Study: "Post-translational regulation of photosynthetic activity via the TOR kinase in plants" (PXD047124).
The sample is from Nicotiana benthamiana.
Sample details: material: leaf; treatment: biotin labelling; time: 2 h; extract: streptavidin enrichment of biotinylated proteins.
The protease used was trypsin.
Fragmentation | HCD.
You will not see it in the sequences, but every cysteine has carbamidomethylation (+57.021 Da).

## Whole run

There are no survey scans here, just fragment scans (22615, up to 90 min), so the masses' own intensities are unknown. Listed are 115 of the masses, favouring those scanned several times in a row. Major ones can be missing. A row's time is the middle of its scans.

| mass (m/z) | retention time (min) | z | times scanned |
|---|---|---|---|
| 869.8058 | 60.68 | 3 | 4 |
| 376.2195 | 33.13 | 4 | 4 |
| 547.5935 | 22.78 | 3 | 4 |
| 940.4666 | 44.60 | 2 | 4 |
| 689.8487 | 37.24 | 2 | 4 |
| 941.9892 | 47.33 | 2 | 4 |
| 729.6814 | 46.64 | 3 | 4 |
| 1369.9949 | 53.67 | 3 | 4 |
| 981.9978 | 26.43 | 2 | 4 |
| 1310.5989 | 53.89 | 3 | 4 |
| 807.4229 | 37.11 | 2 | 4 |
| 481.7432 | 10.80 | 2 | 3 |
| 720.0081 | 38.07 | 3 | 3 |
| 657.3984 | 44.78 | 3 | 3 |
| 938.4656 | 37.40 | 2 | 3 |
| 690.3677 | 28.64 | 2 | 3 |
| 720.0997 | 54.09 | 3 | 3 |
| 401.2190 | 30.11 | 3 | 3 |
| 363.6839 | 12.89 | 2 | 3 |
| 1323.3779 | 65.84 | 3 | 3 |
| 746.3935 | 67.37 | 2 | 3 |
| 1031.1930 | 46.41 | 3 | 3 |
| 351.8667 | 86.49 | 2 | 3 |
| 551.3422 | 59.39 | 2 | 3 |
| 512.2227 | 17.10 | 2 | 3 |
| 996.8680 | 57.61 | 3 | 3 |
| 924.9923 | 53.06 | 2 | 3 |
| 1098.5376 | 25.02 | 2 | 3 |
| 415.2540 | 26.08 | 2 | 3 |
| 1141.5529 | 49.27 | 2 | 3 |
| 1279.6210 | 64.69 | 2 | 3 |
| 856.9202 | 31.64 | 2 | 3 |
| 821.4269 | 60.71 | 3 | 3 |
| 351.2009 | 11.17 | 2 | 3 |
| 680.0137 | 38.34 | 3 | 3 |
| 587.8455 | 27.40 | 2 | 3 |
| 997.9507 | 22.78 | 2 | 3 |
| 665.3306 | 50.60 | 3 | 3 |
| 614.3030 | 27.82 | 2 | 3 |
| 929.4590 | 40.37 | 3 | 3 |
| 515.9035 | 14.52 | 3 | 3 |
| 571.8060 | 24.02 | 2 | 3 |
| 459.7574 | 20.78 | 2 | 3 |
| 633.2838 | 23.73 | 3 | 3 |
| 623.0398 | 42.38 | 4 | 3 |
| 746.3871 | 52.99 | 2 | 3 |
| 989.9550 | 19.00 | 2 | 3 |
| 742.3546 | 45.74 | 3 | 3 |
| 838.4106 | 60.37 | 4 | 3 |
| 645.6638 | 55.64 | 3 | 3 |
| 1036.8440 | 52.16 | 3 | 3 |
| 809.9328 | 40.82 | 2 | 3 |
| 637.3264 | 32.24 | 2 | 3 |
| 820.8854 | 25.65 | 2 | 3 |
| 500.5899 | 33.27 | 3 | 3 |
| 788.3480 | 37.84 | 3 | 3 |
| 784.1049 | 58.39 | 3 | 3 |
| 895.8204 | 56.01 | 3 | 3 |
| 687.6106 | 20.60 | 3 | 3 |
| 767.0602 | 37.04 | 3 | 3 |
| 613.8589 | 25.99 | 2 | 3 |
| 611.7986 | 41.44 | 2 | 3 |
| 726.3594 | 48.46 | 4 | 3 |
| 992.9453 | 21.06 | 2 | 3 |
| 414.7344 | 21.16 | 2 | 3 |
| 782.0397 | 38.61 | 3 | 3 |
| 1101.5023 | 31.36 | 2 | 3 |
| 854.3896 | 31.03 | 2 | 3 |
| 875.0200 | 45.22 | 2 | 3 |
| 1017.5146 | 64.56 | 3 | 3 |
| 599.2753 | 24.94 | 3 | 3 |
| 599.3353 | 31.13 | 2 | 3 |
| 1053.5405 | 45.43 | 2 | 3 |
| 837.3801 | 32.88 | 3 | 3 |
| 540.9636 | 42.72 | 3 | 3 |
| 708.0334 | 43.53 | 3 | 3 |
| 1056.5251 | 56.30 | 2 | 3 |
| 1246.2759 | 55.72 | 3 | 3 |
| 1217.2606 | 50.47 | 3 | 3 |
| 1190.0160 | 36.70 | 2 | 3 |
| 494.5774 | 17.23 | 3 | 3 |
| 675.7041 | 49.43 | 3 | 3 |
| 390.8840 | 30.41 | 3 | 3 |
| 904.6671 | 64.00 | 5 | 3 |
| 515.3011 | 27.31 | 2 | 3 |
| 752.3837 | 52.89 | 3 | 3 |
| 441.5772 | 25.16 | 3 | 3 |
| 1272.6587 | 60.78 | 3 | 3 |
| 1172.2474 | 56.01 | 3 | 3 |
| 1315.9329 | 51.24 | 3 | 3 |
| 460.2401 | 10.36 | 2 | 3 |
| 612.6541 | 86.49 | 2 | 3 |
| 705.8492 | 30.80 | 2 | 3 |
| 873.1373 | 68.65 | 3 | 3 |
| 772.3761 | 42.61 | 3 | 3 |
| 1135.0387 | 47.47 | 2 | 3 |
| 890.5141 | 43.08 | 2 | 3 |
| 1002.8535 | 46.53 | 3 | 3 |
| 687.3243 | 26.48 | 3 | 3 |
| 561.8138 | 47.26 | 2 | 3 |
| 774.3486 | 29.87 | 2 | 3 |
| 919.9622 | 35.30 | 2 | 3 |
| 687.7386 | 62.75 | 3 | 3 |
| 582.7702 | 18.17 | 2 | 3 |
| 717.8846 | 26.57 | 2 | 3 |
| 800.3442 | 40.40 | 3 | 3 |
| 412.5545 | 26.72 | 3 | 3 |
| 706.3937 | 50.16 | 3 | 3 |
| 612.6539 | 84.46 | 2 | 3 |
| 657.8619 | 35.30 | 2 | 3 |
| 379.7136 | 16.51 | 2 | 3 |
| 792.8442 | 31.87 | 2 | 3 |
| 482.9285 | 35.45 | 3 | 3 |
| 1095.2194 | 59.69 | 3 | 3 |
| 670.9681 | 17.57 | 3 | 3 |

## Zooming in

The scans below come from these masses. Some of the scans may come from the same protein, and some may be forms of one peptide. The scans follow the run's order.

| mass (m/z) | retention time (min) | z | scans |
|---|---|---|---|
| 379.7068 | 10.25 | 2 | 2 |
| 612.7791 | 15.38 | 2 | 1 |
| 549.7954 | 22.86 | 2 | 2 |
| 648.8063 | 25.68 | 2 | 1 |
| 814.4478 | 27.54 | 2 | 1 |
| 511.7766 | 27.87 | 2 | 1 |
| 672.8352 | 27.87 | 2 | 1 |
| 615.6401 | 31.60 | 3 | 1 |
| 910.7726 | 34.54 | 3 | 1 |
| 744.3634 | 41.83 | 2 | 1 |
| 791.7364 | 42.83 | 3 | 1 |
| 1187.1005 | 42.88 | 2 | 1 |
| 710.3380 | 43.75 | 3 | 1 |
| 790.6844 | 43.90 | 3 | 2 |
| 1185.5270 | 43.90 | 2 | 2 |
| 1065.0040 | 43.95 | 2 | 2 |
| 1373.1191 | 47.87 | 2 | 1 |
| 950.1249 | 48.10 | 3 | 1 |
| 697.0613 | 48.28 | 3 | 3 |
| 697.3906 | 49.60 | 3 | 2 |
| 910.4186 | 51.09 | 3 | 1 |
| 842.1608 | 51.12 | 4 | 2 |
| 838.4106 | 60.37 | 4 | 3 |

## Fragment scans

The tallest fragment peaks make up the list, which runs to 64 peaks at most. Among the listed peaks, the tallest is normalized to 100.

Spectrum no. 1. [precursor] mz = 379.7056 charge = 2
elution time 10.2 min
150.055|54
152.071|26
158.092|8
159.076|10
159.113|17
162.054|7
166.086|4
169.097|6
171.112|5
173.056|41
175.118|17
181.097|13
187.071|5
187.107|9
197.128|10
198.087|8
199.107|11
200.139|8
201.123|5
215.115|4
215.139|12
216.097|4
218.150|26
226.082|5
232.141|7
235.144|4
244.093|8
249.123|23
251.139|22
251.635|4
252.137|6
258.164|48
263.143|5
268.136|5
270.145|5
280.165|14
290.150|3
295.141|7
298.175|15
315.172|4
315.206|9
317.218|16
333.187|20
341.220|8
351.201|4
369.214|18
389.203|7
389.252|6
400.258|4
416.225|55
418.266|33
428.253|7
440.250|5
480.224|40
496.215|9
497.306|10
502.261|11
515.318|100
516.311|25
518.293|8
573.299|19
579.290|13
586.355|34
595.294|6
Identified fragments: 218.150 [y2], 317.218 [y3], 418.266 [y4], 515.318 [y5], 258.164 [y5 2+], 586.355 [y6], 173.056 [b2], 244.093 [b3], 200.139 [y2-H2O], 201.123 [y2-NH3], 400.258 [y4-H2O], 497.306 [y5-H2O], 226.082 [b3-H2O], 216.097 [a3], 270.145 [int(APT)], 280.165 [int(PTV-H2O)], 298.175 [int(PTV)], 369.214 [int(APTV)]
Peptide matches: {"GDAPTVAK": "confident, 99%"}
From: Superoxide dismutase (LOC104233790, A0A1U7XGG2, Nicotiana sylvestris)

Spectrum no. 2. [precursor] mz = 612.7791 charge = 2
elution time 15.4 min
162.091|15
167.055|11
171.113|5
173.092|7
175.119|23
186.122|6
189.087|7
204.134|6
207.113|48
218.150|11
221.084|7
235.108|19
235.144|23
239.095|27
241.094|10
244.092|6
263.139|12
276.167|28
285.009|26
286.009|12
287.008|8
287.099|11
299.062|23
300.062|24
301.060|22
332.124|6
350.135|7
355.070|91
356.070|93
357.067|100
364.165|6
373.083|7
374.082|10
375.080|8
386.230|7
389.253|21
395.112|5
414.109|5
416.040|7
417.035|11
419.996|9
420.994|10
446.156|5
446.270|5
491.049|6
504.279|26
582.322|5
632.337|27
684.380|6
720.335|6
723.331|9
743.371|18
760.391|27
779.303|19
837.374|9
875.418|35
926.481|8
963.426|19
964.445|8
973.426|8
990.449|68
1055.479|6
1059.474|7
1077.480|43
Identified fragments: 175.119 [y1], 276.167 [y2], 389.253 [y3], 504.279 [y4], 632.337 [y5], 760.391 [y6], 875.418 [y7], 990.449 [y8], 1077.480 [y9], 235.108 [b2], 350.135 [b3], 743.371 [y6-NH3], 973.426 [y8-NH3], 1059.474 [y9-H2O], 332.124 [b3-H2O], 207.113 [a2]
Peptide matches: {"FSDDQQDITR": "confident, 99%"}
From: Ribulose bisphosphate carboxylase/oxygenase activase 1, chloroplastic (Q40460, Nicotiana tabacum)

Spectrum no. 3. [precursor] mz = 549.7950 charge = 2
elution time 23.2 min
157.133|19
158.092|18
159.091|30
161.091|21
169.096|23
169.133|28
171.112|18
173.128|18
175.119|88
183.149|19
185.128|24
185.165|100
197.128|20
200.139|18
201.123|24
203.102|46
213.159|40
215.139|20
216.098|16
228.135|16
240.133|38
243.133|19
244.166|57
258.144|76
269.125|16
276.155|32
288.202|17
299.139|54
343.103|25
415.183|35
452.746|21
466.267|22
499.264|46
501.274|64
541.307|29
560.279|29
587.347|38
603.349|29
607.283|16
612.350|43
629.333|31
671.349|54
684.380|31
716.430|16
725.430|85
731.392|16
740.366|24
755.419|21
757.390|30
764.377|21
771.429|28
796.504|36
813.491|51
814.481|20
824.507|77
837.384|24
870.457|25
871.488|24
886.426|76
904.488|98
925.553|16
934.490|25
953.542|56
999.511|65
Identified fragments: 466.267 [y4], 629.333 [y5], 757.390 [y6], 886.426 [y7], 999.511 [y8], 213.159 [b2], 200.139 [y2-H2O], 201.123 [y2-NH3], 740.366 [y6-NH3], 185.165 [a2]
Peptide matches: {"VLEQYTFAK": "confident, 99%"}
From: Exocyst complex component SEC5 (LOC104222125, A0A1U7W332, Nicotiana sylvestris)

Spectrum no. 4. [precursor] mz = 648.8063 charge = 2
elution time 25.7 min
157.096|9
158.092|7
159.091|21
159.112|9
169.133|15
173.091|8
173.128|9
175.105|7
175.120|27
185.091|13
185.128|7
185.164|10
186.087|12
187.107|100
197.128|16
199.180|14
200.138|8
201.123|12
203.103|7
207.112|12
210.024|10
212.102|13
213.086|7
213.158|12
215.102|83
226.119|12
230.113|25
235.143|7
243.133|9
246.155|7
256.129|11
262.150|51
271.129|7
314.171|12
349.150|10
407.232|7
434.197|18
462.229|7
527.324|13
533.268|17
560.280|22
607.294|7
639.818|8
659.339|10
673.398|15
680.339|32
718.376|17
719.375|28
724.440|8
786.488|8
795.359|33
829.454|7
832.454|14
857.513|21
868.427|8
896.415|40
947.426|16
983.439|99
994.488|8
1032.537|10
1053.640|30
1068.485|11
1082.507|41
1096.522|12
Identified fragments: 175.120 [y1], 262.150 [y2], 434.197 [y4], 533.268 [y5], 680.339 [y6], 795.359 [y7], 896.415 [y8], 983.439 [y9], 1082.507 [y10], 215.102 [b2], 314.171 [b3], 158.092 [y1-NH3], 187.107 [a2], 157.096 [int(VG)]
Peptide matches: {"DVVSTDFVGDSR": "confident, 99%"}
From: Glyceraldehyde-3-phosphate dehydrogenase, cytosolic (GAPC, P09094, Nicotiana tabacum)

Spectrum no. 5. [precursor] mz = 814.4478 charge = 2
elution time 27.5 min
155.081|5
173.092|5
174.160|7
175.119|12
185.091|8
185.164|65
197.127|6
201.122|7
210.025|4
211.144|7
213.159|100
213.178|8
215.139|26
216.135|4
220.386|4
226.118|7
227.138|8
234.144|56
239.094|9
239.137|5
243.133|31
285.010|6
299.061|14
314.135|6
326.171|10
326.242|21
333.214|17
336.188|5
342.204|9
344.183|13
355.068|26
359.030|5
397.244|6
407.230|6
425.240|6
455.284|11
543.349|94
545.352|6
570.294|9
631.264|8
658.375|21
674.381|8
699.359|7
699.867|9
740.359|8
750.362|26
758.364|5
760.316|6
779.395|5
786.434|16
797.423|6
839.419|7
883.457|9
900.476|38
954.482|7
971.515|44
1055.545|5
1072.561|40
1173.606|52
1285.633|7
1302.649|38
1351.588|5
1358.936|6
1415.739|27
Identified fragments: 234.144 [y2], 333.214 [y3], 543.349 [y5], 658.375 [y6], 786.434 [y7], 900.476 [y8], 971.515 [y9], 1072.561 [y10], 1173.606 [y11], 1302.649 [y12], 1415.739 [y13], 213.159 [b2], 326.242 [b3], 455.284 [b4], 216.135 [y2-H2O], 883.457 [y8-NH3], 954.482 [y9-NH3], 1285.633 [y12-NH3], 699.359 [y13-H2O 2+], 185.164 [a2], 155.081 [int(TA-H2O)], 173.092 [int(TA)], 211.144 [int(PL)], 215.139 [int(IE-CO)], 243.133 [int(IE)], 326.171 [int(DPL)], 342.204 [int(VIE)], 344.183 [int(IET)], 397.244 [int(PLVS)], 425.240 [int(DPLV)], 699.867 [y13-H2O 2+ iso1]
Peptide matches: {"LVIETTANQDPLVSK": "confident, 99%"}
From: Superoxide dismutase (LOC104233790, A0A1U7XGG2, Nicotiana sylvestris)

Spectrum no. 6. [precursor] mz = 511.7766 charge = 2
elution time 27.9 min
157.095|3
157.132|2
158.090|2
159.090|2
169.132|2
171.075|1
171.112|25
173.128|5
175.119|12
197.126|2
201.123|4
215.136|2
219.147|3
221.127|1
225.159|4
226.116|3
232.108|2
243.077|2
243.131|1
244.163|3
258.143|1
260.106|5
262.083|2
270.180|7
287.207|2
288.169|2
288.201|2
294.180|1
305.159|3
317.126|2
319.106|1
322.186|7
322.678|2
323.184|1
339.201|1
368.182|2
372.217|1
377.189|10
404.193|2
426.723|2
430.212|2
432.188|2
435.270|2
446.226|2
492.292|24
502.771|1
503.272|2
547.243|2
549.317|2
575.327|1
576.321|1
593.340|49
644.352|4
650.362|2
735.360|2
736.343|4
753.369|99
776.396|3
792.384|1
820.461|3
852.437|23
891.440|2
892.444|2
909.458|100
Identified fragments: 175.119 [y1], 322.186 [y2], 435.270 [y3], 492.292 [y4], 593.340 [y5], 753.369 [y6], 377.189 [y6 2+], 852.437 [y7], 426.723 [y7 2+], 909.458 [y8], 171.112 [b2], 270.180 [b3], 430.212 [b4], 158.090 [y1-NH3], 305.159 [y2-NH3], 575.327 [y5-H2O], 288.169 [y5-H2O 2+], 735.360 [y6-H2O], 736.343 [y6-NH3], 368.182 [y6-H2O 2+], 891.440 [y8-H2O], 446.226 [y8-H2O 2+], 502.771 [prec-H2O 2+], 157.095 [int(GV)], 260.106 [int(VC)], 262.083 [int(CT)], 317.126 [int(GVC)], 319.106 [int(CTG)], 432.188 [int(CTGI)], 892.444 [y8-H2O iso1]
Peptide matches: {"IGVCTGIFR": "confident, 99%"}
From: Ribulose bisphosphate carboxylase/oxygenase activase 1, chloroplastic (Q40460, Nicotiana tabacum)

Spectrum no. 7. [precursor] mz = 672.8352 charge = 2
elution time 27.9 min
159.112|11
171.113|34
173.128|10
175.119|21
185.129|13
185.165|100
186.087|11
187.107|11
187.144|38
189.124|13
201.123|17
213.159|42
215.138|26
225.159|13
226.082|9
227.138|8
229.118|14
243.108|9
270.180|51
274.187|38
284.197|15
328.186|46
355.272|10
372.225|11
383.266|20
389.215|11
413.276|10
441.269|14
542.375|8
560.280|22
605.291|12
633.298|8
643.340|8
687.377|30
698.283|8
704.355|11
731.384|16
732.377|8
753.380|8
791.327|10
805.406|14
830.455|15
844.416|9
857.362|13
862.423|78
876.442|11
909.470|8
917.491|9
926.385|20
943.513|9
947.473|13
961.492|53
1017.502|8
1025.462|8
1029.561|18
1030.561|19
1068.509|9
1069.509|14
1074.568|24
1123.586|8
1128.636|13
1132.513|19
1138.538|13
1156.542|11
Identified fragments: 189.124 [y2], 791.327 [y7], 1017.502 [y9], 1132.513 [y10], 213.159 [b2], 328.186 [b3], 441.269 [b4], 1069.509 [b9], 1156.542 [b10], 171.113 [y2-H2O], 1068.509 [y10-CH4SO], 1138.538 [b10-H2O], 185.165 [a2], 413.276 [a4]
Peptide matches: {"VIDLICHM[Oxidation]ASVA": "confident, 99%"}
From: Glyceraldehyde-3-phosphate dehydrogenase, cytosolic (GAPC, P09094, Nicotiana tabacum)

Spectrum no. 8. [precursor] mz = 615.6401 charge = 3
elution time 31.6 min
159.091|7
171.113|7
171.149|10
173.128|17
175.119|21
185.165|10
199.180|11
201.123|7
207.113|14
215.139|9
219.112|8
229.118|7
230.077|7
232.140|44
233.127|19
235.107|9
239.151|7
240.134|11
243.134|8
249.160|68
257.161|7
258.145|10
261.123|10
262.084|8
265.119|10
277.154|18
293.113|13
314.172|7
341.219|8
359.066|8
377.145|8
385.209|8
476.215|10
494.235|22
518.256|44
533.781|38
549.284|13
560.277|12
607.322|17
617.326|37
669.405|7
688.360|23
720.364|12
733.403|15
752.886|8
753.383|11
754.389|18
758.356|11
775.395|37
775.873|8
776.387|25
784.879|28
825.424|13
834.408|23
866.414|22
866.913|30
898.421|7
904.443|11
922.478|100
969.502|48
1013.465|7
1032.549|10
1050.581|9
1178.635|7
Identified fragments: 175.119 [y1], 232.140 [y2], 494.235 [y4], 607.322 [y5], 754.389 [y6], 825.424 [y7], 922.478 [y8], 1050.581 [y9], 1178.635 [y10], 720.364 [y12 2+], 784.879 [y13 2+], 866.414 [y14 2+], 277.154 [b2], 688.360 [y12-CH4SO 2+], 775.873 [y13-H2O 2+], 834.408 [y14-CH4SO 2+], 249.160 [a2], 866.913 [y14 2+ iso1]
Peptide matches: {"IYENM[Oxidation]QKPAFIFDGR": "confident, 99%"}
From: UDP-glucose 6-dehydrogenase (LOC104210395, A0A1U7V771, Nicotiana sylvestris)

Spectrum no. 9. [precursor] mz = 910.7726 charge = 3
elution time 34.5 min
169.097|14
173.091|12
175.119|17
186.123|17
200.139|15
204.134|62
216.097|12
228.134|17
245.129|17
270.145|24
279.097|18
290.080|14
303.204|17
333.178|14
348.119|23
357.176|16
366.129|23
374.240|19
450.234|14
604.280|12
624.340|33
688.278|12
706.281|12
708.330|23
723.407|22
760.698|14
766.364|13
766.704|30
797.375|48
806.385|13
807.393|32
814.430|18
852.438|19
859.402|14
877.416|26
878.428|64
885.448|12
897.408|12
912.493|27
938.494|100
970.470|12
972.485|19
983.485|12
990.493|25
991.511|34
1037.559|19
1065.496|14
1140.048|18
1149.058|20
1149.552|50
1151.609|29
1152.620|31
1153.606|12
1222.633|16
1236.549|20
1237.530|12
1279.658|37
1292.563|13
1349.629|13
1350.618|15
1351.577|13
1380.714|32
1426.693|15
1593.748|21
Identified fragments: 204.134 [y2], 303.204 [y3], 374.240 [y4], 624.340 [y6], 723.407 [y7], 938.494 [y9], 1037.559 [y10], 1151.609 [y11], 1222.633 [y12], 1279.658 [y13], 1380.714 [y14], 806.385 [b8], 877.416 [b9], 990.493 [b10], 1350.618 [b13], 186.123 [y2-H2O], 270.145 [b3-H2O], 859.402 [b9-H2O], 972.485 [b10-H2O], 228.134 [int(AVG)], 1152.620 [y11 iso1]
Peptide matches: {"ISSVNAM[Oxidation]SALCEATGANVSQVSYAVGK": "confident, 99%"}
From: UDP-glucose 6-dehydrogenase (LOC104210395, A0A1U7V771, Nicotiana sylvestris)
Looks chimeric with: TASCGGTACVNSFGDEQLAVDM[Oxidation]LADK (3+), giving 173.091 [b2], 333.178 [y3], 706.281 [b8], 807.393 [y7], 878.428 [y8], 991.511 [y9]

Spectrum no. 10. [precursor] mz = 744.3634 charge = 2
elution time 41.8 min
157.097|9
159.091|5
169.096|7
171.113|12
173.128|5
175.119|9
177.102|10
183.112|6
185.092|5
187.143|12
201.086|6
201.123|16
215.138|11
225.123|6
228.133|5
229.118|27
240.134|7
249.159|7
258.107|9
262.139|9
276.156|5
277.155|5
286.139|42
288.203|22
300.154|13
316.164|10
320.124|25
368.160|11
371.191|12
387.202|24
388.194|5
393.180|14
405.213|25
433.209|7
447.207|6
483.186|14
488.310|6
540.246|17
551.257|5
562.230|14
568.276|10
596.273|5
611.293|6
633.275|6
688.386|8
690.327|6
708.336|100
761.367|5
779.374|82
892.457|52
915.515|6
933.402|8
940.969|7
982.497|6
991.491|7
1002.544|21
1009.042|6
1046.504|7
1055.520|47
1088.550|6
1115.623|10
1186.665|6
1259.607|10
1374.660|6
Identified fragments: 262.139 [y2], 393.180 [y3], 540.246 [y4], 708.336 [y6], 779.374 [y7], 892.457 [y8], 1055.520 [y9], 1259.607 [y11], 229.118 [b2], 286.139 [b3], 433.209 [b4], 596.273 [b5], 690.327 [y6-H2O], 761.367 [y7-H2O], 201.123 [a2], 405.213 [a4], 568.276 [a5], 169.096 [int(AP)], 240.134 [int(APA)], 249.159 [int(YI-CO)], 277.155 [int(YI)], 316.164 [int(PAF)], 320.124 [int(DGF)], 368.160 [int(GFY)], 387.202 [int(APAF)], 447.207 [int(PAFM)], 483.186 [int(DGFY)], 562.230 [int(PAFMD)]
Peptide matches: {"LDGFYIAPAFMDK": "confident, 99%"}
From: Ribulose bisphosphate carboxylase/oxygenase activase 1, chloroplastic (Q40460, Nicotiana tabacum)

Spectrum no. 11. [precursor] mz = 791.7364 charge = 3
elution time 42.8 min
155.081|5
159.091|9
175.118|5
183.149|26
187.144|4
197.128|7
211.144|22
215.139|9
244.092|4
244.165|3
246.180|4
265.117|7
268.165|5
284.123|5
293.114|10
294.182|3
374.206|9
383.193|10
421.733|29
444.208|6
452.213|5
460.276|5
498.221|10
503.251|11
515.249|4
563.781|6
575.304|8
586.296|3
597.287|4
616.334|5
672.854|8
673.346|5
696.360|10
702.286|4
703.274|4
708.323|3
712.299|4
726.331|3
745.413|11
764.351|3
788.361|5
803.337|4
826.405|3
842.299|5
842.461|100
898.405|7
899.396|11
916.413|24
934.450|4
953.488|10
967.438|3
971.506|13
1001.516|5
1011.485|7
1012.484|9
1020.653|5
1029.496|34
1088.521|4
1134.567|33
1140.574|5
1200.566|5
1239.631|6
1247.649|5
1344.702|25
Identified fragments: 246.180 [y2], 460.276 [y4], 575.304 [y5], 745.413 [y7], 842.461 [y8], 421.733 [y8 2+], 971.506 [y9], 1134.567 [y10], 1247.649 [y11], 1344.702 [y12], 672.854 [y12 2+], 215.139 [b2], 586.296 [b5], 788.361 [b7], 916.413 [b8], 1029.496 [b9], 1239.631 [b11], 953.488 [y9-H2O], 197.128 [b2-H2O], 268.165 [b3-H2O], 898.405 [b8-H2O], 899.396 [b8-NH3], 1011.485 [b9-H2O], 187.144 [a2], 155.081 [int(PG)], 183.149 [int(LP-CO)], 211.144 [int(LP)], 244.092 [int(DQ)], 265.117 [int(YE-CO)], 284.123 [int(EPG)], 293.114 [int(YE)], 374.206 [int(PIY)], 383.193 [int(PGLD)], 444.208 [int(SDQL)], 498.221 [int(PGLDD)], 503.251 [int(PIYE)], 597.287 [int(PGLDDV)], 159.091 [imm. W]
Peptide matches: {"ITAWNSDQLPIYEPGLDDVVK": "confident, 99%"}
From: UDP-glucose 6-dehydrogenase (LOC104210395, A0A1U7V771, Nicotiana sylvestris)

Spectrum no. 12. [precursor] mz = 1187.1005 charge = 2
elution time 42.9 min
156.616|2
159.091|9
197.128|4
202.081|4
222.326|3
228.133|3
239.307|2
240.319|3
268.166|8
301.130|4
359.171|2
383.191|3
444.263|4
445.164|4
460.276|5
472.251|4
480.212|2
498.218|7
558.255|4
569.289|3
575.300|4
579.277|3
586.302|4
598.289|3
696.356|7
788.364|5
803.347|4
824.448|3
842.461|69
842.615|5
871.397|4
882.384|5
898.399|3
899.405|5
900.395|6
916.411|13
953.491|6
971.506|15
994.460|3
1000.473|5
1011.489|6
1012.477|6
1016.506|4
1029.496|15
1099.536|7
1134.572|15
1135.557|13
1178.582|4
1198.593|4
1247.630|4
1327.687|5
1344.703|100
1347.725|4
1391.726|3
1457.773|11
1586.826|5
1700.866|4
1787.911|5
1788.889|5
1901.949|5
The same neutral mass as scan 11, in a different charge state and at about the same time. The peaks in common include scan 11's b9, y4, y5, y8, y9, y10, y11 and y12.
Identified fragments: 460.276 [y4], 575.300 [y5], 842.461 [y8], 971.506 [y9], 1134.572 [y10], 1247.630 [y11], 1344.703 [y12], 1457.773 [y13], 1700.866 [y15], 1787.911 [y16], 1901.949 [y17], 472.251 [b4], 586.302 [b5], 788.364 [b7], 916.411 [b8], 1029.496 [b9], 824.448 [y8-H2O], 953.491 [y9-H2O], 1327.687 [y12-NH3], 197.128 [b2-H2O], 268.166 [b3-H2O], 898.399 [b8-H2O], 899.405 [b8-NH3], 1011.489 [b9-H2O], 1012.477 [b9-NH3], 444.263 [a4], 1178.582 [prec-NH3 2+], 202.081 [int(NS)], 301.130 [int(WN)], 359.171 [int(TAW)], 383.191 [int(PGLD)], 445.164 [int(NSDQ)], 498.218 [int(PGLDD)], 159.091 [imm. W]
Peptide matches: {"ITAWNSDQLPIYEPGLDDVVK": "confident, 99%"}
From: UDP-glucose 6-dehydrogenase (LOC104210395, A0A1U7V771, Nicotiana sylvestris)

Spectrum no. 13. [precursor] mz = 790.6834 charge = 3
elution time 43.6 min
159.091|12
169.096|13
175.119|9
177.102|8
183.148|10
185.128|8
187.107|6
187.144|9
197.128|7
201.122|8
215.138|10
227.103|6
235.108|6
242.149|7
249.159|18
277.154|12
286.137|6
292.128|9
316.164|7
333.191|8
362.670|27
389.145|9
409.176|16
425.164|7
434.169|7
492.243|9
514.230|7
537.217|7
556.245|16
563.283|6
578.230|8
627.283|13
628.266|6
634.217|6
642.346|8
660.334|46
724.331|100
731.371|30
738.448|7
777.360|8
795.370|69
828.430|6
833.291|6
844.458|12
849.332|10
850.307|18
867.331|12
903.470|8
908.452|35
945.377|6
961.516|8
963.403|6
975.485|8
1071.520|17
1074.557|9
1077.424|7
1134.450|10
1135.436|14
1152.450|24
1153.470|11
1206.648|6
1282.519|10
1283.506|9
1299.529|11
Identified fragments: 409.176 [y3], 556.245 [y4], 627.283 [y5], 724.331 [y6], 362.670 [y6 2+], 795.370 [y7], 908.452 [y8], 1071.520 [y9], 292.128 [b2], 537.217 [b4], 867.331 [b7], 1152.450 [b10], 1299.529 [b11], 492.243 [y4-CH4SO], 563.283 [y5-CH4SO], 660.334 [y6-CH4SO], 731.371 [y7-CH4SO], 777.360 [y7-H2O], 844.458 [y8-CH4SO], 389.145 [b3-NH3], 849.332 [b7-H2O], 850.307 [b7-NH3], 963.403 [b8-NH3], 1077.424 [b9-H2O], 1134.450 [b10-H2O], 1135.436 [b10-NH3], 1282.519 [b11-NH3], 169.096 [int(AP)], 185.128 [int(IA)], 187.144 [int(TL-CO)], 197.128 [int(TL-H2O)], 215.138 [int(TL)], 249.159 [int(YI-CO)], 277.154 [int(YI)], 286.137 [int(LDG)], 316.164 [int(PAF)], 578.230 [int(PAFM[Oxidation]D)]
Peptide matches: {"QYNMDNTLDGFYIAPAFM[Oxidation]DK": "confident, 99%"}
From: a variant or close relative of Ribulose bisphosphate carboxylase/oxygenase activase 1, chloroplastic (Q40460, Nicotiana tabacum)

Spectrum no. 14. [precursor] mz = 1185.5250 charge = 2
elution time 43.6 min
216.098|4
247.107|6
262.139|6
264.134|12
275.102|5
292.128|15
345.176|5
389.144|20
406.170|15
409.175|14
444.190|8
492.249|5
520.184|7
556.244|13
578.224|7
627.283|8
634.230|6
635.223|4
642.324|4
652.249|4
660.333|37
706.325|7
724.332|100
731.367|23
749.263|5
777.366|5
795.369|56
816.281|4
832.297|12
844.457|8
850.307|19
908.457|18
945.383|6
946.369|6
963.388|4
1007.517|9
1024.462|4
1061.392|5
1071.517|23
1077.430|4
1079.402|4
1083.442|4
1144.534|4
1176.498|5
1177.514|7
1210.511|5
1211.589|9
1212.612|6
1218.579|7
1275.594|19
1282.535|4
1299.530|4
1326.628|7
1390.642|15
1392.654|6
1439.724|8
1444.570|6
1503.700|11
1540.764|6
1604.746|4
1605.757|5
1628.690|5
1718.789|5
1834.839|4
Same neutral mass as scan 13, in a different charge state and at about the same time. The peaks in common include that scan's b11, y3, y4, y5, y6, y7, y8 and y9.
Identified fragments: 262.139 [y2], 409.175 [y3], 556.244 [y4], 627.283 [y5], 724.332 [y6], 795.369 [y7], 908.457 [y8], 1071.517 [y9], 1218.579 [y10], 1275.594 [y11], 1390.642 [y12], 1503.700 [y13], 1604.746 [y14], 1718.789 [y15], 292.128 [b2], 406.170 [b3], 652.249 [b5], 1299.530 [b11], 345.176 [y3-CH4SO], 660.333 [y6-CH4SO], 706.325 [y6-H2O], 731.367 [y7-CH4SO], 777.366 [y7-H2O], 844.457 [y8-CH4SO], 1007.517 [y9-CH4SO], 1326.628 [y12-CH4SO], 1439.724 [y13-CH4SO], 1540.764 [y14-CH4SO], 275.102 [b2-NH3], 389.144 [b3-NH3], 520.184 [b4-NH3], 634.230 [b5-H2O], 635.223 [b5-NH3], 749.263 [b6-NH3], 850.307 [b7-NH3], 963.388 [b8-NH3], 1077.430 [b9-H2O], 1444.570 [b12-H2O], 1628.690 [b14-H2O], 264.134 [a2], 1176.498 [prec-H2O 2+], 216.098 [int(NT)], 578.224 [int(PAFM[Oxidation]D)], 1605.757 [y14 iso1]
Peptide matches: {"QYNMDNTLDGFYIAPAFM[Oxidation]DK": "confident, 99%"}
From: a variant or close relative of Ribulose bisphosphate carboxylase/oxygenase activase 1, chloroplastic (Q40460, Nicotiana tabacum)

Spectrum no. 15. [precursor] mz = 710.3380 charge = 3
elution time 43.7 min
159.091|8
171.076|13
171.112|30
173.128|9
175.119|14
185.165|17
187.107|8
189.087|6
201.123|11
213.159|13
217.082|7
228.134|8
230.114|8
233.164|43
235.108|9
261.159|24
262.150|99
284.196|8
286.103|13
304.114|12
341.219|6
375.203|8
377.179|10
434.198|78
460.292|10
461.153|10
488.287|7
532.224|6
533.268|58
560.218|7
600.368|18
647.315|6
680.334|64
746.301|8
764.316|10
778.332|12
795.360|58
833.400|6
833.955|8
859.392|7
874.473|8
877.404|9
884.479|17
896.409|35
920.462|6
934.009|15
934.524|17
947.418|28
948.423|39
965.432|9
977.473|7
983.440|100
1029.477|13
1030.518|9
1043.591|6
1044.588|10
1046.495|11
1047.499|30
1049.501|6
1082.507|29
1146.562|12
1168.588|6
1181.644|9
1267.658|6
Against scan 4, the neutral mass is about 832.39 Da heavier. Recurring here: that scan's y2, y4, y5, y6, y7, y8, y9 and y10. Shifted by that mass: scan 4's b2 to 1047.499 (b10 here), b3 to 1146.562 (b11 here).
Identified fragments: 175.119 [y1], 262.150 [y2], 377.179 [y3], 434.198 [y4], 533.268 [y5], 680.334 [y6], 795.360 [y7], 896.409 [y8], 983.440 [y9], 1082.507 [y10], 171.112 [b2], 284.196 [b3], 341.219 [b4], 488.287 [b5], 833.400 [b8], 948.423 [b9], 1047.499 [b10], 1146.562 [b11], 778.332 [y7-NH3], 965.432 [y9-H2O], 1029.477 [b10-H2O], 460.292 [a5], 171.076 [int(ST-H2O)], 187.107 [int(VS)], 189.087 [int(ST)], 217.082 [int(TD)], 286.103 [int(STD-H2O)], 304.114 [int(STD)], 461.153 [int(TEDD)]
Peptide matches: {"GILGFTEDDVVSTDFVGDSR": "confident, 99%"}
From: Glyceraldehyde-3-phosphate dehydrogenase, cytosolic (GAPC, P09094, Nicotiana tabacum)

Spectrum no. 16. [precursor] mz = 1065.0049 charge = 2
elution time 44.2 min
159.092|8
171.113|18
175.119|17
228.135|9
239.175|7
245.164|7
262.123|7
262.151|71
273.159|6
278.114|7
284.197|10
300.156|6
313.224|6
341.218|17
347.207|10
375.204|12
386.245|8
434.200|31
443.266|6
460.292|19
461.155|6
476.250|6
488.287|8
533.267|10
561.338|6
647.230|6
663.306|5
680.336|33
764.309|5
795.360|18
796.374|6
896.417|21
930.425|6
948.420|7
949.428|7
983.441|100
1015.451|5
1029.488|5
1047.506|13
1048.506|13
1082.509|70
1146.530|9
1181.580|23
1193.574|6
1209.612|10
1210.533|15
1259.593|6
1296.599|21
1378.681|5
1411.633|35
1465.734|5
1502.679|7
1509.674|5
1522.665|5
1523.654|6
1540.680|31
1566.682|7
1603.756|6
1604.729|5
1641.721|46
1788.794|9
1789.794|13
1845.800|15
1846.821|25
The same neutral mass as scan 15, in a different charge state and at about the same time. Shared peaks include that scan's y2, y4, y5, y6, y7, y8, y9 and y10.
Identified fragments: 175.119 [y1], 262.151 [y2], 434.200 [y4], 533.267 [y5], 680.336 [y6], 795.360 [y7], 896.417 [y8], 983.441 [y9], 1082.509 [y10], 1181.580 [y11], 1296.599 [y12], 1411.633 [y13], 1540.680 [y14], 1641.721 [y15], 1788.794 [y16], 1845.800 [y17], 171.113 [b2], 284.197 [b3], 341.218 [b4], 488.287 [b5], 1047.506 [b10], 663.306 [y6-NH3], 1522.665 [y14-H2O], 1523.654 [y14-NH3], 930.425 [b9-H2O], 1029.488 [b10-H2O], 313.224 [a4], 460.292 [a5], 461.155 [int(TEDD)], 1048.506 [b10 iso1], 1789.794 [y16 iso1]
Peptide matches: {"GILGFTEDDVVSTDFVGDSR": "confident, 99%"}
From: Glyceraldehyde-3-phosphate dehydrogenase, cytosolic (GAPC, P09094, Nicotiana tabacum)

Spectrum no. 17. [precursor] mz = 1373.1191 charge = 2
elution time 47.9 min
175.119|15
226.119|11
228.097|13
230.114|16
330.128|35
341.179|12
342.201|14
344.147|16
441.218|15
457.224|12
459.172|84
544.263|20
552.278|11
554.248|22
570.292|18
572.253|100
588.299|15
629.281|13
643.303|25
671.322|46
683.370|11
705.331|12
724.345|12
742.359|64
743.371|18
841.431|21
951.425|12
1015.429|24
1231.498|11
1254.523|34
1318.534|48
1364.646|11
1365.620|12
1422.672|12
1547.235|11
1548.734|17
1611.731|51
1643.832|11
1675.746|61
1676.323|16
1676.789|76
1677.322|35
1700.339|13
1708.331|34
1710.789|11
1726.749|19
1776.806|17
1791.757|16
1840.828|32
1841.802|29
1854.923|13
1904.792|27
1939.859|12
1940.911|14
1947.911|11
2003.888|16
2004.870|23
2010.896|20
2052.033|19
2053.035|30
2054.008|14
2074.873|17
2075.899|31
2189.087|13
Identified fragments: 441.218 [y3], 705.331 [y5], 1015.429 [y7], 1231.498 [y9], 1318.534 [y10], 1675.746 [y13], 1904.792 [y15], 2003.888 [y16], 2074.873 [y17], 330.128 [b3], 459.172 [b4], 572.253 [b5], 671.322 [b6], 742.359 [b7], 841.431 [b8], 951.425 [y7-CH4SO], 1611.731 [y13-CH4SO], 554.248 [b5-H2O], 724.345 [b7-H2O], 544.263 [a5], 342.201 [int(VEL)], 344.147 [int(DVE)]
Peptide matches: {"DDVELVAVNDPFISTDYM[Oxidation]TYM[Oxidation]FK": "confident, 99%"}
From: Glyceraldehyde-3-phosphate dehydrogenase, cytosolic (GAPC, P09094, Nicotiana tabacum)

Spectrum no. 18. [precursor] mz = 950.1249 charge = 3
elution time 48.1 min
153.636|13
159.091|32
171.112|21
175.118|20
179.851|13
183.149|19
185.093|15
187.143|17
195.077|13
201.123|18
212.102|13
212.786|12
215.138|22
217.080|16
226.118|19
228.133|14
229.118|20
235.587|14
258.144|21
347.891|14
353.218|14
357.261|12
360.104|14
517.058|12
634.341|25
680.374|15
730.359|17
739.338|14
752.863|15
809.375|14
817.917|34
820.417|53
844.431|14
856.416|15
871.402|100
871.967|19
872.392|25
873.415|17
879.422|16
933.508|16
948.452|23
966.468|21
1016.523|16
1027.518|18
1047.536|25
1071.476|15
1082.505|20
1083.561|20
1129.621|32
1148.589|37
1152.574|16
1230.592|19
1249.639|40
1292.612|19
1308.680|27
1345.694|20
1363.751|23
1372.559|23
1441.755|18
Identified fragments: 634.341 [y6], 820.417 [y7], 933.508 [y8], 1047.536 [y9], 1148.589 [y10], 1249.639 [y11], 871.402 [b7], 1372.559 [b11], 1345.694 [y12-NH3], 159.091 [imm. W]
Peptide matches: {"DVYAHWVPEDCIITTNLWSAELSK picked at isotope +1": "probable, 90%"}
From: UDP-glucose 6-dehydrogenase (LOC104210395, A0A1U7V771, Nicotiana sylvestris)

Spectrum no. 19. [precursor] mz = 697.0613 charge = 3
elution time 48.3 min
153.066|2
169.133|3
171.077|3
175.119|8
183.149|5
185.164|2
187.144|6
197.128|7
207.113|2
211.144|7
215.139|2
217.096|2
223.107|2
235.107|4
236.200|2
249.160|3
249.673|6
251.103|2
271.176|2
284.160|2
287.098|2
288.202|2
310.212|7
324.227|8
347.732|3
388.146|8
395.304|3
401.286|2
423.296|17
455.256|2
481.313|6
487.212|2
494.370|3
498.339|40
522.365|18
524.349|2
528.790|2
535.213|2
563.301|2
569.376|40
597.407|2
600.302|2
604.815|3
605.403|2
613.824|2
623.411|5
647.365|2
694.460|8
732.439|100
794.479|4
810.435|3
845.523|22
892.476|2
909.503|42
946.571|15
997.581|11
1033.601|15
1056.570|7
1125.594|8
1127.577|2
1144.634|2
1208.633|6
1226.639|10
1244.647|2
Identified fragments: 175.119 [y1], 288.202 [y2], 401.286 [y3], 498.339 [y4], 249.673 [y4 2+], 569.376 [y5], 732.439 [y6], 845.523 [y7], 946.571 [y8], 1033.601 [y9], 197.128 [b2], 310.212 [b3], 423.296 [b4], 522.365 [b5], 623.411 [b6], 794.479 [b8], 909.503 [b9], 1056.570 [b10], 1244.647 [b12], 271.176 [y2-NH3], 481.313 [y4-NH3], 605.403 [b6-H2O], 892.476 [b9-NH3], 1125.594 [b11-H2O], 1226.639 [b12-H2O], 169.133 [a2], 395.304 [a4], 494.370 [a5], 183.149 [int(PI-CO)], 187.144 [int(TL-CO)], 207.113 [int(FS-CO)], 211.144 [int(PI)], 215.139 [int(TL)], 217.096 [int(FS-H2O)], 235.107 [int(FS)], 287.098 [int(GND)], 324.227 [int(PII)], 388.146 [int(TGND)]
Peptide matches: {"VPIIVTGNDFSTLYAPLIR": "confident, 98%"}
From: Ribulose bisphosphate carboxylase/oxygenase activase 1, chloroplastic (Q40460, Nicotiana tabacum) (or a close relative)

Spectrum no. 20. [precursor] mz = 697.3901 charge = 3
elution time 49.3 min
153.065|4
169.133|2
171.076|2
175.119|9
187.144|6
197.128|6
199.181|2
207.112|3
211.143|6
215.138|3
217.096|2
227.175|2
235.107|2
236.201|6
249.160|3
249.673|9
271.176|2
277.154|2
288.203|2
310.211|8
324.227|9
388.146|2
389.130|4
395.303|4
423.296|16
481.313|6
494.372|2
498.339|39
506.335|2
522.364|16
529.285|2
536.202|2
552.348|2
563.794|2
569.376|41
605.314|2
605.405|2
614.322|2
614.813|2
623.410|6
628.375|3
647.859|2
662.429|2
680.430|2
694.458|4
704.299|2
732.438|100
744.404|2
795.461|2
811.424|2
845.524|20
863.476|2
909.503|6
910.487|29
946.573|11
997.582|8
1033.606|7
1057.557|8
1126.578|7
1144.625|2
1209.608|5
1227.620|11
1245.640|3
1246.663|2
Relative to scan 19, the neutral mass is about 0.99 Da heavier. Recurring here: scan 19's y2, y4, y4 2+, y5, y6, y7, y8 and y9. Shifted by that mass: that scan's b8 to 795.461, b9 to 910.487, b10 to 1057.557, b12 to 1245.640.
Identified fragments: 175.119 [y1], 288.203 [y2], 498.339 [y4], 249.673 [y4 2+], 569.376 [y5], 732.438 [y6], 845.524 [y7], 946.573 [y8], 1033.606 [y9], 197.128 [b2], 310.211 [b3], 423.296 [b4], 522.364 [b5], 623.410 [b6], 680.430 [b7], 795.461 [b8], 910.487 [b9], 1057.557 [b10], 1245.640 [b12], 271.176 [y2-NH3], 481.313 [y4-NH3], 552.348 [y5-NH3], 605.405 [b6-H2O], 662.429 [b7-H2O], 1126.578 [b11-H2O], 1227.620 [b12-H2O], 169.133 [a2], 395.303 [a4], 494.372 [a5], 187.144 [int(TL-CO)], 199.181 [int(II-CO)], 207.112 [int(FS-CO)], 211.143 [int(PI)], 215.138 [int(TL)], 217.096 [int(FS-H2O)], 227.175 [int(II)], 235.107 [int(FS)], 249.160 [int(LY-CO)], 277.154 [int(LY)], 324.227 [int(PII)], 389.130 [int(TGN[Deamidated]D)]
Peptide matches: {"VPIIVTGN[Deamidated]DFSTLYAPLIR": "confident, 98%"}
From: Ribulose bisphosphate carboxylase/oxygenase activase 1, chloroplastic (Q40460, Nicotiana tabacum) (or a close relative)

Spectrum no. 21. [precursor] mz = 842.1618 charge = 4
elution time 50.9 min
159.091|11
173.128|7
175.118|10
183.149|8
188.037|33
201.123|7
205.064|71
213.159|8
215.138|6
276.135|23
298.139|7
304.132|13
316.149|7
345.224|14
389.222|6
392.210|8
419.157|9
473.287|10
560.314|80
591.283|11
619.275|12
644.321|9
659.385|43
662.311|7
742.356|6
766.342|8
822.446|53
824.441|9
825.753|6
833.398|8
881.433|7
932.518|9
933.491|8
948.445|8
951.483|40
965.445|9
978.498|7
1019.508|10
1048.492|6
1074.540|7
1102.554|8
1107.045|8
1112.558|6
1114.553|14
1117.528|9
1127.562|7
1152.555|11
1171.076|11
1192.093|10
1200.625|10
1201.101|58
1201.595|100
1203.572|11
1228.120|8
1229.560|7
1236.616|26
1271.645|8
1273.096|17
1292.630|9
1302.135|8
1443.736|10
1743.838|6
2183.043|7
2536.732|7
Identified fragments: 175.118 [y1], 345.224 [y3], 473.287 [y4], 560.314 [y5], 659.385 [y6], 822.446 [y7], 951.483 [y8], 1114.553 [y9], 1201.595 [y10], 1201.101 [y22 2+], 1236.616 [y23 2+], 205.064 [b2], 304.132 [b3], 419.157 [b4], 619.275 [b6], 766.342 [b7], 965.445 [b9], 1192.093 [y22-H2O 2+], 1117.528 [b22-H2O 2+], 276.135 [a3], 591.283 [a6], 173.128 [int(SL-CO)], 201.123 [int(SL)], 213.159 [int(VL)], 298.139 [int(DSL-H2O)], 316.149 [int(DSL)]
Peptide matches: {"GM[Oxidation]VDSLFQAPTGTGTHHAVLQSYEYVSQGLR": "confident, 99%"}
From: Ribulose bisphosphate carboxylase/oxygenase activase 1, chloroplastic (Q40460, Nicotiana tabacum) (or a close relative)

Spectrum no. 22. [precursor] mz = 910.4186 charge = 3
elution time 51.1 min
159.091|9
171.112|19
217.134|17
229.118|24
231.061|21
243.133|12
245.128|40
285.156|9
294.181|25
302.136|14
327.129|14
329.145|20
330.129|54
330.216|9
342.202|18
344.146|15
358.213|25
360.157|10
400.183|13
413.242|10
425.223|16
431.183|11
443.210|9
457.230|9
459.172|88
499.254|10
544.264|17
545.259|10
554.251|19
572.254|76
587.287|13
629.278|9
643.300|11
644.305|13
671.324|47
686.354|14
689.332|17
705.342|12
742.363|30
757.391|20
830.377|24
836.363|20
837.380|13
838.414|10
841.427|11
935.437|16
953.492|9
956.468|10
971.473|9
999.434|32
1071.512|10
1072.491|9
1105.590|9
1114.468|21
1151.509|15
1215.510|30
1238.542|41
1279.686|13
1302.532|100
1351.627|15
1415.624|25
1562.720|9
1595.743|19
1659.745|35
Compared with scan 17, the neutral mass is about 15.99 Da lighter. Recurring here: that scan's b3, b4, b5, b6, b7 and b8. Shifted by that mass: that scan's y3 to 425.223, y5 to 689.332, y7 to 999.434, y9 to 1215.510, y10 to 1302.532.
Identified fragments: 294.181 [y2], 425.223 [y3], 689.332 [y5], 836.363 [y6], 999.434 [y7], 1114.468 [y8], 1215.510 [y9], 1302.532 [y10], 1415.624 [y11], 1659.745 [y13], 830.377 [y13 2+], 231.061 [b2], 330.129 [b3], 459.172 [b4], 572.254 [b5], 671.324 [b6], 742.363 [b7], 841.427 [b8], 935.437 [y7-CH4SO], 1151.509 [y9-CH4SO], 1238.542 [y10-CH4SO], 1351.627 [y11-CH4SO], 1595.743 [y13-CH4SO], 554.251 [b5-H2O], 302.136 [a3], 544.264 [a5], 171.112 [int(VA)], 217.134 [int(PF-CO)], 229.118 [int(VE)], 243.133 [int(EL)], 245.128 [int(PF)], 285.156 [int(AVN)], 327.129 [int(NDP)], 329.145 [int(VND)], 342.202 [int(VEL)], 344.146 [int(DVE)], 358.213 [int(PFI)], 360.157 [int(DPF)], 400.183 [int(AVND)], 413.242 [int(ELVA)], 457.230 [int(DVEL)]
Peptide matches: {"DDVELVAVNDPFISTDYM[Oxidation]TYMFK": "confident, 99%"}
From: Glyceraldehyde-3-phosphate dehydrogenase, cytosolic (GAPC, P09094, Nicotiana tabacum)

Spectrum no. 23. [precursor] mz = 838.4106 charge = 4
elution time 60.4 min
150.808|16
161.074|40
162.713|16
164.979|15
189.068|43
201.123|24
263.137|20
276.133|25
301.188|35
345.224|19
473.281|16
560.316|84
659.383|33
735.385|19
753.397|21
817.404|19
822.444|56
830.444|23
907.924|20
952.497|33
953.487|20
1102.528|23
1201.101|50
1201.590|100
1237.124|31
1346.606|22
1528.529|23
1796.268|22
Identified fragments: 345.224 [y3], 473.281 [y4], 560.316 [y5], 659.383 [y6], 822.444 [y7], 1201.590 [y10], 1201.101 [y22 2+], 189.068 [b2], 161.074 [a2], 201.123 [int(SL)], 263.137 [int(YV)], 276.133 [int(FQ)]
Peptide matches: {"GMVDSLFQAPTGTGTHHAVLQSYEYVSQGLR picked at isotope +1": "likely, 75%", "GMVDSLFQ[Deamidated]APTGTGTHHAVLQSYEYVSQGLR": "unlikely, 10%"}
From: Ribulose bisphosphate carboxylase/oxygenase activase 1, chloroplastic (Q40460, Nicotiana tabacum) (or a close relative)

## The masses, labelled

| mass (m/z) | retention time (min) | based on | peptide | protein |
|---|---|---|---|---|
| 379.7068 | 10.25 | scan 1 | GDAPTVAK | Superoxide dismutase (A0A1U7XGG2) |
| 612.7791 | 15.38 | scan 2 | FSDDQQDITR | Ribulose bisphosphate carboxylase/oxygenase activase 1, chloroplastic (Q40460) |
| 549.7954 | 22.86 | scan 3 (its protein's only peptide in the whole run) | VLEQYTFAK | Exocyst complex component SEC5 (A0A1U7W332) (rests on one peptide) |
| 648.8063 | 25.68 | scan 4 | DVVSTDFVGDSR | GAPC |
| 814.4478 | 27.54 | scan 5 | LVIETTANQDPLVSK | Superoxide dismutase (A0A1U7XGG2) |
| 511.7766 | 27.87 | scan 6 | IGVCTGIFR | Ribulose bisphosphate carboxylase/oxygenase activase 1, chloroplastic (Q40460) |
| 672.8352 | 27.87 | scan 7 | VIDLICHM[Oxidation]ASVA | GAPC |
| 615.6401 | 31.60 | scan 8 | IYENM[Oxidation]QKPAFIFDGR | UDP-glucose 6-dehydrogenase (A0A1U7V771) |
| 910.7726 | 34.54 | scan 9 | ISSVNAM[Oxidation]SALCEATGANVSQVSYAVGK | UDP-glucose 6-dehydrogenase (A0A1U7V771) |
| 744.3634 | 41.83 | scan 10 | LDGFYIAPAFMDK | Ribulose bisphosphate carboxylase/oxygenase activase 1, chloroplastic (Q40460) |
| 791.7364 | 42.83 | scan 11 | ITAWNSDQLPIYEPGLDDVVK | UDP-glucose 6-dehydrogenase (A0A1U7V771) |
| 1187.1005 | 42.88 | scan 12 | ITAWNSDQLPIYEPGLDDVVK | UDP-glucose 6-dehydrogenase (A0A1U7V771) |
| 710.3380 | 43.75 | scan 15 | GILGFTEDDVVSTDFVGDSR | GAPC |
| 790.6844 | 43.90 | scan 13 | QYNMDNTLDGFYIAPAFM[Oxidation]DK | a variant or close relative of Ribulose bisphosphate carboxylase/oxygenase activase 1, chloroplastic (Q40460) |
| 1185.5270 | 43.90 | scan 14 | QYNMDNTLDGFYIAPAFM[Oxidation]DK | a variant or close relative of Ribulose bisphosphate carboxylase/oxygenase activase 1, chloroplastic (Q40460) |
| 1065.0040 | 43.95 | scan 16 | GILGFTEDDVVSTDFVGDSR | GAPC |
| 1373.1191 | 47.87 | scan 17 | DDVELVAVNDPFISTDYM[Oxidation]TYM[Oxidation]FK | GAPC |
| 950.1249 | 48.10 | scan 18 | DVYAHWVPEDCIITTNLWSAELSK picked at isotope +1 | UDP-glucose 6-dehydrogenase (A0A1U7V771) |
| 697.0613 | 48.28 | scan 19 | VPIIVTGNDFSTLYAPLIR | Ribulose bisphosphate carboxylase/oxygenase activase 1, chloroplastic (Q40460) (or a close relative) |
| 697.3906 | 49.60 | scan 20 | VPIIVTGN[Deamidated]DFSTLYAPLIR | Ribulose bisphosphate carboxylase/oxygenase activase 1, chloroplastic (Q40460) (or a close relative) |
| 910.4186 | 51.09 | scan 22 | DDVELVAVNDPFISTDYM[Oxidation]TYMFK | GAPC |
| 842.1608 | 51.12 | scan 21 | GM[Oxidation]VDSLFQAPTGTGTHHAVLQSYEYVSQGLR | Ribulose bisphosphate carboxylase/oxygenase activase 1, chloroplastic (Q40460) (or a close relative) |
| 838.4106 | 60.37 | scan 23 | GMVDSLFQAPTGTGTHHAVLQSYEYVSQGLR picked at isotope +1 (modification uncertain) | Ribulose bisphosphate carboxylase/oxygenase activase 1, chloroplastic (Q40460) (or a close relative) |

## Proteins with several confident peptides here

- Scans 1 and 5: 2 peptides of Superoxide dismutase (LOC104233790, A0A1U7XGG2, Nicotiana sylvestris). These scans cover residues 78-85 and 164-178 of its 228 residues.
- Scans 2, 6, 10, 13, 14, 19, 20, 21 and 23: 6 peptides of Ribulose bisphosphate carboxylase/oxygenase activase 1, chloroplastic (Q40460, Nicotiana tabacum) or of its close relatives.
- Scans 4, 7, 15, 16, 17 and 22: 4 peptides of Glyceraldehyde-3-phosphate dehydrogenase, cytosolic (GAPC, P09094, Nicotiana tabacum). These scans cover residues 15-37, 263-282 and 315-326 of its 326 residues.
- Scans 8, 9, 11, 12 and 18: 4 peptides of UDP-glucose 6-dehydrogenase (LOC104210395, A0A1U7V771, Nicotiana sylvestris). These scans cover residues 39-59, 193-216, 227-253 and 433-447 of its 480 residues.